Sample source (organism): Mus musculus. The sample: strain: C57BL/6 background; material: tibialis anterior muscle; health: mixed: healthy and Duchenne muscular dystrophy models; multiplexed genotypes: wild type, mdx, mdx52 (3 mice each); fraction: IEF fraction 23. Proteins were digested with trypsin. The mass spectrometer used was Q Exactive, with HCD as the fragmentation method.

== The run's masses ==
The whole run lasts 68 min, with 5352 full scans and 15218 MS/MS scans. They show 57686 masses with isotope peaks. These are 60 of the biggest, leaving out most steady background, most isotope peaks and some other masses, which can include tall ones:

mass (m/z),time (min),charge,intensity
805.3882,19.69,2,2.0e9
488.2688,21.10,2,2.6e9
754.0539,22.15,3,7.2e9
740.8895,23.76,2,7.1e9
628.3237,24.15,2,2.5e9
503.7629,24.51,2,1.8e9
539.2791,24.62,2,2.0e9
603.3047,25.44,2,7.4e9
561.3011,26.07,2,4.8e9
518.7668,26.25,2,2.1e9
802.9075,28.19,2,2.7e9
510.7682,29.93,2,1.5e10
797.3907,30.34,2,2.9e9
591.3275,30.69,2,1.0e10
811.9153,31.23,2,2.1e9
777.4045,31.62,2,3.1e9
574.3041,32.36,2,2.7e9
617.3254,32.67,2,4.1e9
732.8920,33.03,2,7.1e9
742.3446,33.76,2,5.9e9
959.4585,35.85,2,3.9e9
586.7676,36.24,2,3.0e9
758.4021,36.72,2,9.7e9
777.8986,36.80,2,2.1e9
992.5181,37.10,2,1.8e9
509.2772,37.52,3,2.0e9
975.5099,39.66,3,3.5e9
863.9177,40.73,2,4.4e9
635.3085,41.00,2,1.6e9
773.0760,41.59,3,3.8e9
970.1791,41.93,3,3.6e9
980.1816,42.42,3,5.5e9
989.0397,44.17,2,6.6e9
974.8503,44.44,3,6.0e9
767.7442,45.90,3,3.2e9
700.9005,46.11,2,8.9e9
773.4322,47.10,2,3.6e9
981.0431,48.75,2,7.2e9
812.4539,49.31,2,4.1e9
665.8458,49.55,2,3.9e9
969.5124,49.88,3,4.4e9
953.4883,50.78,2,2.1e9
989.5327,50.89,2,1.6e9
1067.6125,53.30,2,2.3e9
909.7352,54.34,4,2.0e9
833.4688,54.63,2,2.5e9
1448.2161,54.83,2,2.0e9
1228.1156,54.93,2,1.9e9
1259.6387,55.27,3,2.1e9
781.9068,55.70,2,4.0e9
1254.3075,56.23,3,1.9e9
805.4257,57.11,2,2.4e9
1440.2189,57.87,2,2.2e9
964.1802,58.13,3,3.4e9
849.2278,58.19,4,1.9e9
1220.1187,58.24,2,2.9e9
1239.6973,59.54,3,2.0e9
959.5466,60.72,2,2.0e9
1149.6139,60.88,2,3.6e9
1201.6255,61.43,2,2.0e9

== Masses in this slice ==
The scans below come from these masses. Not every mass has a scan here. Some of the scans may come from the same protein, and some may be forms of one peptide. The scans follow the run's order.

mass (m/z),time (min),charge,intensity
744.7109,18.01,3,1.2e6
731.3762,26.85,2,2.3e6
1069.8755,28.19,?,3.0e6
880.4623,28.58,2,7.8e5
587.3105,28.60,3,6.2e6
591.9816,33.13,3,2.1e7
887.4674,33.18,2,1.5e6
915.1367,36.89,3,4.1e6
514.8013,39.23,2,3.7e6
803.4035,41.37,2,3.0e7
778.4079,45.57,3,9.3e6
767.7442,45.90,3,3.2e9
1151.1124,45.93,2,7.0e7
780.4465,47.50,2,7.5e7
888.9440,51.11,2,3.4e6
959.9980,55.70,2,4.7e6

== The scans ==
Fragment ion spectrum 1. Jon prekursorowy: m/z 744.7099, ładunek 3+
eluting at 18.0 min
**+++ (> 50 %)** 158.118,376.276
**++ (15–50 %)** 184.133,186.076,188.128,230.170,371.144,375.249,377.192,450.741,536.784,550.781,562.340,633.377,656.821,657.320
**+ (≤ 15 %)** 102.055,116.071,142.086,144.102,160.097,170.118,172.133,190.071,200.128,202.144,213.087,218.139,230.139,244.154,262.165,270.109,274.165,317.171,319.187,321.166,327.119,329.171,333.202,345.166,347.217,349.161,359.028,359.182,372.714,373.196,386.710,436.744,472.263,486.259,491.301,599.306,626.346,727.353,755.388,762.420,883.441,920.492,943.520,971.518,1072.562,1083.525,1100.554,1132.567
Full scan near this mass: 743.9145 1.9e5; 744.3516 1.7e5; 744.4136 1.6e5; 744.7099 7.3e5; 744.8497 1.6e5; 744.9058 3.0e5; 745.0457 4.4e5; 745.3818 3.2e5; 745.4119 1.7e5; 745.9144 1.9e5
Candidate sequences:
1. [+229.1629]-QREEQAEPDGTEAADK[+229.1629] [fair, 75%]
Peaks accounted for:
376.28,y1
550.78,b7 2+
230.17,intact tag
633.38,y4
657.32,b9 2+ isotope
562.34,y3
656.82,b9 2+
450.74,b5 2+
373.20,y5-NH3 2+
920.49,y7
491.30,y2
1100.55,b7
386.71,b4 2+
486.26,b6 2+
1072.56,a7
102.06,imm. E
1132.57,y9
883.44,b5-NH3
762.42,y5
599.31,b8 2+
626.35,b3-NH3
270.11,internal PDG
971.52,b6
1083.53,b7-NH3
943.52,a6
755.39,b4-NH3

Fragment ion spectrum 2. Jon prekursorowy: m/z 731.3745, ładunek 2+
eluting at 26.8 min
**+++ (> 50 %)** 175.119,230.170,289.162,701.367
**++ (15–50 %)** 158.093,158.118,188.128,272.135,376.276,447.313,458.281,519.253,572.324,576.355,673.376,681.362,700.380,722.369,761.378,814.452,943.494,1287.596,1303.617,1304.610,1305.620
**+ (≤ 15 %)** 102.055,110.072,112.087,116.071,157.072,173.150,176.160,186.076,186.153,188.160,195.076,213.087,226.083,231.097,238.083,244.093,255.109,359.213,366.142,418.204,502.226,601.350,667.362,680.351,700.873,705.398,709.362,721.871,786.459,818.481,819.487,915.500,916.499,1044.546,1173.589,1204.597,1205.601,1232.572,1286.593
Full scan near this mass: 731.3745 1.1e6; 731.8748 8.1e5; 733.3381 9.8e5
Candidate sequences:
1. [+229.1629]-K[+100.0160]NELETENR [good, 90%]
Source protein: Protein Hook homolog 3 (Hook3, Q8BUK6)
Peaks accounted for:
230.17,intact tag
289.16,y2
701.37,b3
175.12,y1
272.14,y2-NH3
572.32,b2
519.25,y4
458.28,b1
943.49,b5
722.37,prec-H2O 2+
814.45,b4
158.09,y1-NH3
673.38,a3
761.38,y6
102.06,imm. E
112.09,imm. R-NH3
213.09,internal ET-H2O
1044.55,b6
786.46,a4
231.10,internal ET
1173.59,b7
418.20,y3
502.23,y4-NH3
915.50,a5
244.09,internal NE
226.08,internal NE-H2O

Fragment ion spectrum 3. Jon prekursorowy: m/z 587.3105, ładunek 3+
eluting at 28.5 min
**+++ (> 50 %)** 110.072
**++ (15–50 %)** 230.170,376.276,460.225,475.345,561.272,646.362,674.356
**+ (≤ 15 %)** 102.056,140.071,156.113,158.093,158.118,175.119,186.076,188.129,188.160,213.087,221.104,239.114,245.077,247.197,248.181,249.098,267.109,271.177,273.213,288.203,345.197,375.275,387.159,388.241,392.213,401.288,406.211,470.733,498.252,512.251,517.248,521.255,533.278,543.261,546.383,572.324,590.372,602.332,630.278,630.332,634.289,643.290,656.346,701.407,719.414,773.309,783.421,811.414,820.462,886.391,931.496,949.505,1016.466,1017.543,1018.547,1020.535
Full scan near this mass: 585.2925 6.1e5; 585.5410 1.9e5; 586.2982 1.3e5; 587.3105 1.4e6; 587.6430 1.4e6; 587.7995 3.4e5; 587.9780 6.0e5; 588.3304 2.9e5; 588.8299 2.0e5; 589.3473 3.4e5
Candidate sequences:
1. [+229.1629]-DDTLHETEDVK[+229.1629] [firm, 99%]
Source protein: Cytochrome b-c1 complex subunit 7 (Uqcrb, Q9D855)
Peaks accounted for:
110.07,imm. H
674.36,b4
475.35,y2
561.27,b3
376.28,y1
460.23,b2
230.17,intact tag
646.36,a4
406.21,b5 2+
820.46,y5
590.37,y3
267.11,internal HE
470.73,b6 2+
656.35,b4-H2O
719.41,y4
249.10,internal HE-H2O
543.26,b3-H2O
533.28,a3
345.20,b1
949.51,y6
512.25,b7-H2O 2+
931.50,y6-H2O
811.41,b5
102.06,imm. E
239.11,internal HE-CO
521.26,b7 2+
783.42,a5
701.41,y4-H2O
643.29,b9 2+
245.08,internal ED
634.29,b9-H2O 2+

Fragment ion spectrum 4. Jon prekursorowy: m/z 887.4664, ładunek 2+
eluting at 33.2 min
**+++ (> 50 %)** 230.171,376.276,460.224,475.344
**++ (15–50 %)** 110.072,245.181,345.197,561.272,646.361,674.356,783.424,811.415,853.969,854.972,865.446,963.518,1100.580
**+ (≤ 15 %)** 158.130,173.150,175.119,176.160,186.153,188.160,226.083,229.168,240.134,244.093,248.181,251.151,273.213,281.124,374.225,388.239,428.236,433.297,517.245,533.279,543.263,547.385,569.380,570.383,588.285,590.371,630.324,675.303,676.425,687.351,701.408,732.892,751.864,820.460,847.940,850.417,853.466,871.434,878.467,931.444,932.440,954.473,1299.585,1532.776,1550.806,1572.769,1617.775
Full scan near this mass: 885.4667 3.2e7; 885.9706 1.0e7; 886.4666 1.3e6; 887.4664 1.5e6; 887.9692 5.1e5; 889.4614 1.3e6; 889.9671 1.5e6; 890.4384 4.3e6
Relative to scan 3, the neutral mass is about 14.01 Da heavier. Recurring here: scan 3's b2, b3, b4, b5, y1, y2, y3 and y5. Moved by the same mass: that scan's y6 to 963.52.
Candidate sequences:
1. [+229.1629]-DDTLHE[+14.0157]TEDVK[+229.1629] [good, 90%]
Source protein: Cytochrome b-c1 complex subunit 7 (Uqcrb, Q9D855)
Peaks accounted for:
230.17,intact tag
460.22,b2
376.28,y1
475.34,y2
674.36,b4
561.27,b3
345.20,b1
811.42,b5
646.36,a4
963.52,y6
110.07,imm. H
783.42,a5
1100.58,y7
820.46,y5
1299.59,b9
954.47,b6
590.37,y3
543.26,b3-H2O
878.47,prec-H2O 2+
281.12,internal HE[+14.0157]
533.28,a3
701.41,y4-H2O
251.15,internal LH

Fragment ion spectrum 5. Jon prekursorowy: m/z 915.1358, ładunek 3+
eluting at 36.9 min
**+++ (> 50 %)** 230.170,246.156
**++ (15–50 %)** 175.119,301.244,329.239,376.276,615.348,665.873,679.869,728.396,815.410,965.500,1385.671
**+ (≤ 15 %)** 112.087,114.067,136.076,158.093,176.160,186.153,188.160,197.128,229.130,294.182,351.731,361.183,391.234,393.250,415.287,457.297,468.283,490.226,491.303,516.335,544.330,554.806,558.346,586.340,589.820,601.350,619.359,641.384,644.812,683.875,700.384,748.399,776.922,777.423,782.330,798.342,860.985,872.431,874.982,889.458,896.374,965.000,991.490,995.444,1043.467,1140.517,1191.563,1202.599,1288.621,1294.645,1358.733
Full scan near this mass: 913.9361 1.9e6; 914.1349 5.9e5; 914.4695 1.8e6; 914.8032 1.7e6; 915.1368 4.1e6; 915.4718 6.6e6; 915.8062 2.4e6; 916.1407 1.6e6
Candidate sequences:
1. [+229.1629]-VQENDGK[+229.1629]EPPPVVNYEEDAR [firm, 99%]
Source protein: Tyrosine-protein kinase Fer (Fer, P70451)
Peaks accounted for:
246.16,y2
230.17,intact tag
679.87,b8 2+
815.41,b5
1385.67,y12
329.24,b1
175.12,y1
615.35,b7 2+
301.24,a1
965.50,y15 2+ isotope
728.40,b9 2+
457.30,b2
544.33,internal GK[+229.1629]E
965.00,y15 2+
1191.56,y10
586.34,b3
644.81,y11 2+
1288.62,y11
1358.73,b8
158.09,y1-NH3
415.29,internal GK[+229.1629]
490.23,y4
995.44,y8
874.98,b12 2+
700.38,b4
558.35,a3
229.13,y2-NH3
391.23,internal PPPV
361.18,y3
896.37,y7
777.42,b10 2+ isotope
782.33,y6
393.25,internal PPVV
872.43,b6
776.92,b10 2+
197.13,internal PV
112.09,imm. R-NH3
136.08,imm. Y
641.38,internal GK[+229.1629]EP
294.18,internal PPV

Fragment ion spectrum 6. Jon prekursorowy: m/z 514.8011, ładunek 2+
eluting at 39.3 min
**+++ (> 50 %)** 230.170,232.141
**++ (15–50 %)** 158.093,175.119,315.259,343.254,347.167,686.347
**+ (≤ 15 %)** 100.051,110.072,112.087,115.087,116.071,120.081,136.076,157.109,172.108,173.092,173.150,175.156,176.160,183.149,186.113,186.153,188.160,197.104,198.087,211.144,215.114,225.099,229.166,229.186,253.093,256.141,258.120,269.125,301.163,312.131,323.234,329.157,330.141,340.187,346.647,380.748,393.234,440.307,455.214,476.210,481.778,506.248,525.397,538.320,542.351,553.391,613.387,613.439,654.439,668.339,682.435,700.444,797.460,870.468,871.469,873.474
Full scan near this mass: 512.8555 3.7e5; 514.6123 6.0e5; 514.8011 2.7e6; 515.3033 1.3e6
Candidate sequences:
1. [+229.1629]-LPLEN[+0.9840]GR [firm, 99%]
Source protein: Glycerol-3-phosphate phosphatase (Pgp, Q8CHP8)
Peaks accounted for:
232.14,y2
230.17,intact tag
343.25,b1
315.26,a1
347.17,y3
175.12,y1
686.35,y6
158.09,y1-NH3
183.15,internal PL-CO
211.14,internal PL
215.11,y2-NH3
330.14,y3-NH3
112.09,imm. R-NH3
553.39,b3
797.46,b5
682.44,b4
340.19,internal PLE
329.16,y3-H2O
440.31,b2
455.21,internal PLEN[+0.9840]
654.44,a4
525.40,a3
476.21,y4
157.11,y1-H2O
668.34,y6-H2O

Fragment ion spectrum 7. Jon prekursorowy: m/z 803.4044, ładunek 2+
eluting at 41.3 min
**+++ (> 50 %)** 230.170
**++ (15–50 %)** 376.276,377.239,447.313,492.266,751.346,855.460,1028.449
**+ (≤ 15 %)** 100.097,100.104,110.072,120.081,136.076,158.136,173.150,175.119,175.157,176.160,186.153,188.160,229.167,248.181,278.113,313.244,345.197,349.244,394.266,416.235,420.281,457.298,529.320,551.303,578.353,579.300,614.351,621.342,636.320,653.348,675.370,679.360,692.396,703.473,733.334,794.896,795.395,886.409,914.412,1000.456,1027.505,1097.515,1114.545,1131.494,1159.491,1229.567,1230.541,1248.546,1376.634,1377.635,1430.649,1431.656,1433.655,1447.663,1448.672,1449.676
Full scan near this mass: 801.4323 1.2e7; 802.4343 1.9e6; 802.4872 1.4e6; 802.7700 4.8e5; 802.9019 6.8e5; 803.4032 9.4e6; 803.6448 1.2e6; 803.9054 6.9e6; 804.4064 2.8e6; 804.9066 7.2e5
Candidate sequences:
1. [+229.1629]-FDSGDYNMAK[+229.1629] [firm, 99%]
Source protein: Alpha-endosulfine (Ensa, P60840) (or a close relative)
Peaks accounted for:
230.17,intact tag
492.27,b2
751.35,b5
376.28,y1
447.31,y2
855.46,y5
1028.45,b7
377.24,b1
349.24,a1
1114.55,y8
692.40,y4
578.35,y3
579.30,b3
1159.49,b8
1230.54,b9
914.41,b6
636.32,b4
136.08,imm. Y
1229.57,y9
551.30,a3
120.08,imm. F
1000.46,a7
1027.51,y7
675.37,y4-NH3
1131.49,a8
278.11,internal YN
733.33,b5-H2O
886.41,a6
1097.52,y8-NH3
794.90,prec-NH3 2+

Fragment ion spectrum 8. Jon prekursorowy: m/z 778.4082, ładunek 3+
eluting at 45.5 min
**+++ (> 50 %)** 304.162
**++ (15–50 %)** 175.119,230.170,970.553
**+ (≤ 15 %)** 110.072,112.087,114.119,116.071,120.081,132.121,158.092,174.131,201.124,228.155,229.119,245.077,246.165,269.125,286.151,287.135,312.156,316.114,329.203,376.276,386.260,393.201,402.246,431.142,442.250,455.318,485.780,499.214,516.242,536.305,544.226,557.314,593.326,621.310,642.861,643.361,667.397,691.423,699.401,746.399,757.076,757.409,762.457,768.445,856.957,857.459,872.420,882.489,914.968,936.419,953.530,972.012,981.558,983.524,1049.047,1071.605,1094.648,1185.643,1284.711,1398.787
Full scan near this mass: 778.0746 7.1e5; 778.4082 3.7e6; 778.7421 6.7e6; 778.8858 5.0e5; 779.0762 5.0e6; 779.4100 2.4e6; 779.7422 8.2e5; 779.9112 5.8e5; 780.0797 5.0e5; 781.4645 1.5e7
Candidate sequences:
1. [+229.1629]-M[+31.9898]LDAEDIVNTPK[+229.1629]PDER [good, 90%]
Source protein: Alpha-actinin-2 (Actn2, Q9JI91)
Peaks accounted for:
304.16,y2
230.17,intact tag
175.12,y1
970.55,y6
667.40,internal PK[+229.1629]PD
699.40,y10 2+
516.24,y4
316.11,internal DAE
857.46,y13 2+ isotope
287.14,y2-NH3
485.78,y6 2+
936.42,b6
1185.64,y8
856.96,y13 2+
286.15,y2-H2O
158.09,y1-NH3
455.32,internal PK[+229.1629]
229.12,internal LD
1284.71,y9
621.31,b3
1071.61,y7
431.14,internal DAED
112.09,imm. R-NH3
643.36,y9 2+ isotope
593.33,y8 2+
245.08,internal ED
642.86,y9 2+
201.12,internal LD-CO
953.53,y6-NH3
536.31,y7 2+
393.20,b1
499.21,y4-NH3

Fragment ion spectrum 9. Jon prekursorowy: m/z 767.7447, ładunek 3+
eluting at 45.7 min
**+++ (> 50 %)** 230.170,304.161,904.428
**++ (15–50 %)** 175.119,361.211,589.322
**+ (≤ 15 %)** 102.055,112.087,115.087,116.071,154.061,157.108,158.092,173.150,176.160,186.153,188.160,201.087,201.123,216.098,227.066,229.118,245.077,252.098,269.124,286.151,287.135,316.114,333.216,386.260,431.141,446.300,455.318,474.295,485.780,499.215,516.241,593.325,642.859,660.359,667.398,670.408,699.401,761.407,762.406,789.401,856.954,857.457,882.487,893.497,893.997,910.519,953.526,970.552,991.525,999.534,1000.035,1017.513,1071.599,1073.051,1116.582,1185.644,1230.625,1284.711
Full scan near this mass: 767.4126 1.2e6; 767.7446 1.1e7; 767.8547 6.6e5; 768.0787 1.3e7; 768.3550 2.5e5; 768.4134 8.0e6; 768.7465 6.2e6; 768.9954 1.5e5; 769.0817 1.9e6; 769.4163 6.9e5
Against scan 8, this peptide measures about 31.99 Da lighter. The peaks in common include that scan's y6 2+, y7, y8, y8 2+, y9, y9 2+, y10 2+ and y13 2+. Shifted by that mass: scan 8's b1 to 361.21, b3 to 589.32, b6 to 904.43.
Candidate sequences:
1. [+229.1629]-MLDAEDIVNTPK[+229.1629]PDER [firm, 99%]
Source protein: Alpha-actinin-2 (Actn2, Q9JI91)
Peaks accounted for:
304.16,y2
230.17,intact tag
904.43,b6
589.32,b3
175.12,y1
361.21,b1
667.40,internal PK[+229.1629]PD
970.55,y6
660.36,b4
333.22,a1
474.30,b2
1017.51,b7
789.40,b5
516.24,y4
287.14,y2-NH3
286.15,y2-H2O
455.32,internal PK[+229.1629]
1000.04,b14 2+ isotope
699.40,y10 2+
316.11,internal DAE
1185.64,y8
485.78,y6 2+
999.53,b14 2+
1116.58,b8
158.09,y1-NH3
857.46,y13 2+ isotope
112.09,imm. R-NH3
245.08,internal ED
446.30,a2
102.06,imm. E
642.86,y9 2+
856.95,y13 2+
894.00,b12 2+ isotope
499.22,y4-NH3
1284.71,y9
201.12,internal LD-CO
761.41,a5
1071.60,y7
431.14,internal DAED
1230.63,b9
593.33,y8 2+
157.11,y1-H2O
953.53,y6-NH3
227.07,internal ED-H2O
670.41,internal NTPK[+229.1629]
229.12,internal LD
201.09,internal AE
216.10,internal NT
893.50,b12 2+

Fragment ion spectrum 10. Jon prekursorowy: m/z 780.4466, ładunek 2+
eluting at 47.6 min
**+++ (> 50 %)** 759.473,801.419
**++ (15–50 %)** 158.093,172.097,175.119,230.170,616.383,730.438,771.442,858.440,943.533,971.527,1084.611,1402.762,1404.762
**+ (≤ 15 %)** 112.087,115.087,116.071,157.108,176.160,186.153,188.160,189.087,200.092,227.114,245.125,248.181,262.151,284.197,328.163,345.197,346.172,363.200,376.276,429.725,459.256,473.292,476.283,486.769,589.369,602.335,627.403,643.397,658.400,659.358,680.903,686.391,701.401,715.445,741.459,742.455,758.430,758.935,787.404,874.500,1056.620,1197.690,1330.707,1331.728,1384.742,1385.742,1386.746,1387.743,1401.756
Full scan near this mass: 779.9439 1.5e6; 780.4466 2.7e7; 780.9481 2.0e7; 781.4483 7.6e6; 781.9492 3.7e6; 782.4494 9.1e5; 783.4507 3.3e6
Candidate sequences:
1. [+229.1629]-VEK[+100.0160]DGLILTSR [good, 90%]
Source protein: Parkinson disease protein 7 homolog (Park7, Q99LX0)
Peaks accounted for:
759.47,y7
801.42,b4
230.17,intact tag
971.53,b6
175.12,y1
858.44,b5
1084.61,b7
158.09,y1-NH3
943.53,a6
771.44,prec-H2O 2+
476.28,y4
686.39,b3
363.20,y3
284.20,internal GLI
245.13,y2-NH3
346.17,y3-NH3
189.09,internal TS
112.09,imm. R-NH3
658.40,a3
874.50,y8
262.15,y2
1197.69,b8
429.73,b5 2+
741.46,y7-H2O
1056.62,a7
589.37,y5
157.11,y1-H2O
459.26,y4-NH3

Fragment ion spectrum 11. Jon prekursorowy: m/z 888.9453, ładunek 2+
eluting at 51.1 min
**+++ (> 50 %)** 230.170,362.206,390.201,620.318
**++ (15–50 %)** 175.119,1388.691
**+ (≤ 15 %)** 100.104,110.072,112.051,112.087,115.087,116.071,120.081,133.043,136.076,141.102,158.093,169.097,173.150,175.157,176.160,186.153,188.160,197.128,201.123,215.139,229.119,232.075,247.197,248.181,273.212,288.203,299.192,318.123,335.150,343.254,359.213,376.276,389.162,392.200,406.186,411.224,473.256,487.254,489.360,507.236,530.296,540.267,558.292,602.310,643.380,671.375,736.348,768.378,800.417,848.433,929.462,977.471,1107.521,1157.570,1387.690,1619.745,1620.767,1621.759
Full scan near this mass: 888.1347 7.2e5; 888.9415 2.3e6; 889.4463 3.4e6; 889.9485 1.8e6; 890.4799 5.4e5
Candidate sequences:
1. [+229.1629]-C[+57.0215]PALEELDLTAC[+57.0215]R [firm, 99%]
Source protein: F-box/LRR-repeat protein 15 (Fbxl15, Q91W61)
Peaks accounted for:
230.17,intact tag
362.21,a1
390.20,b1
620.32,y5
175.12,y1
1388.69,y12 isotope
1387.69,y12
558.29,b3
671.38,b4
318.12,y2-NH3
800.42,b5
1157.57,b8
169.10,internal PA
929.46,b6
158.09,y1-NH3
389.16,y3-NH3
141.10,internal PA-CO
848.43,y7
977.47,y8
133.04,imm. C(cam)
197.13,internal LT-H2O
530.30,a3
112.09,imm. R-NH3
215.14,internal LT
507.24,y4
232.08,internal AC[+57.0215]
406.19,y3
487.25,b2
335.15,y2
201.12,internal LD-CO
229.12,internal LD
643.38,a4
411.22,internal PALE
540.27,internal PALEE
602.31,y5-H2O

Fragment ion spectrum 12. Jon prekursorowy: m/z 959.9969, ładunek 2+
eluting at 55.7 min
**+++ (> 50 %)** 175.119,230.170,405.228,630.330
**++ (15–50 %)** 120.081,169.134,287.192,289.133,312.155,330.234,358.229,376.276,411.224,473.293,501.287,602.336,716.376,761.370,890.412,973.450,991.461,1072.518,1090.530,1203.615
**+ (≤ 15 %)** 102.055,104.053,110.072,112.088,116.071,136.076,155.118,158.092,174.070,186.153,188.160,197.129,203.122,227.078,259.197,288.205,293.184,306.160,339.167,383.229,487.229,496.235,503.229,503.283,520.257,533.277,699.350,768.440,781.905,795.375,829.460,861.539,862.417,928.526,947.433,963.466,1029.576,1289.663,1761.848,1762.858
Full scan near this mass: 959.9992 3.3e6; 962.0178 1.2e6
Candidate sequences:
1. [+229.1629]-GAE[+14.0157]EMETVIPVDVMR [good, 90%]
Source protein: Parkinson disease protein 7 homolog (Park7, Q99LX0)
Peaks accounted for:
405.23,y3
230.17,intact tag
175.12,y1
630.33,b4
358.23,b2
312.16,internal PVD
991.46,b7
287.19,b1
501.29,b3
330.23,a2
890.41,b6
716.38,y6
602.34,a4
1090.53,b8
973.45,b7-H2O
761.37,b5
1072.52,b8-H2O
411.22,internal PVDV
169.13,internal PV-CO
1203.62,b9
289.13,y2-NH3
473.29,a3
158.09,y1-NH3
829.46,y7
1029.58,y9
259.20,a1
699.35,y6-NH3
197.13,internal PV
862.42,a6
306.16,y2
520.26,y4
1289.66,y11
104.05,imm. M
503.23,y4-NH3
102.06,imm. E
112.09,imm. R-NH3
928.53,y8
963.47,a7

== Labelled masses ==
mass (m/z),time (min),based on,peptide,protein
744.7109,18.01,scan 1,[+229.1629]-QREEQAEPDGTEAADK[+229.1629] (uncertain),-
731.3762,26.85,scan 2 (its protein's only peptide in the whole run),[+229.1629]-K[+100.0160]NELETENR,Hook3 (rests on one peptide)
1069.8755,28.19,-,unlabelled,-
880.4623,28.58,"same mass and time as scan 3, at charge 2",[+229.1629]-DDTLHETEDVK[+229.1629],Uqcrb
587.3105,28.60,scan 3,[+229.1629]-DDTLHETEDVK[+229.1629],Uqcrb
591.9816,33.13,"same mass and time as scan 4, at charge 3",[+229.1629]-DDTLHE[+14.0157]TEDVK[+229.1629],Uqcrb
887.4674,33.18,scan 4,[+229.1629]-DDTLHE[+14.0157]TEDVK[+229.1629],Uqcrb
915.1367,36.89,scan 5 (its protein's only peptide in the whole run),[+229.1629]-VQENDGK[+229.1629]EPPPVVNYEEDAR,Fer (rests on one peptide)
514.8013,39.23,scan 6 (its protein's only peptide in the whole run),[+229.1629]-LPLEN[+0.9840]GR,Pgp (rests on one peptide)
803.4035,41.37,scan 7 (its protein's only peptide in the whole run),[+229.1629]-FDSGDYNMAK[+229.1629],Ensa (or a close relative) (rests on one peptide)
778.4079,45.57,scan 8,[+229.1629]-M[+31.9898]LDAEDIVNTPK[+229.1629]PDER,Actn2
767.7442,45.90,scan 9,[+229.1629]-MLDAEDIVNTPK[+229.1629]PDER,Actn2
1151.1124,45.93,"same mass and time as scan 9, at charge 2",[+229.1629]-MLDAEDIVNTPK[+229.1629]PDER,Actn2
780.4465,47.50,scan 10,[+229.1629]-VEK[+100.0160]DGLILTSR,Park7
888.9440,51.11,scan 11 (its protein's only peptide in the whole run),[+229.1629]-C[+57.0215]PALEELDLTAC[+57.0215]R,Fbxl15 (rests on one peptide)
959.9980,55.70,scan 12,[+229.1629]-GAE[+14.0157]EMETVIPVDVMR,Park7

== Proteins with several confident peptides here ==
- Scans 10 and 12: 2 peptides of Parkinson disease protein 7 homolog (Park7, Q99LX0). These scans cover residues 13-27 and 146-156 of its 189 residues.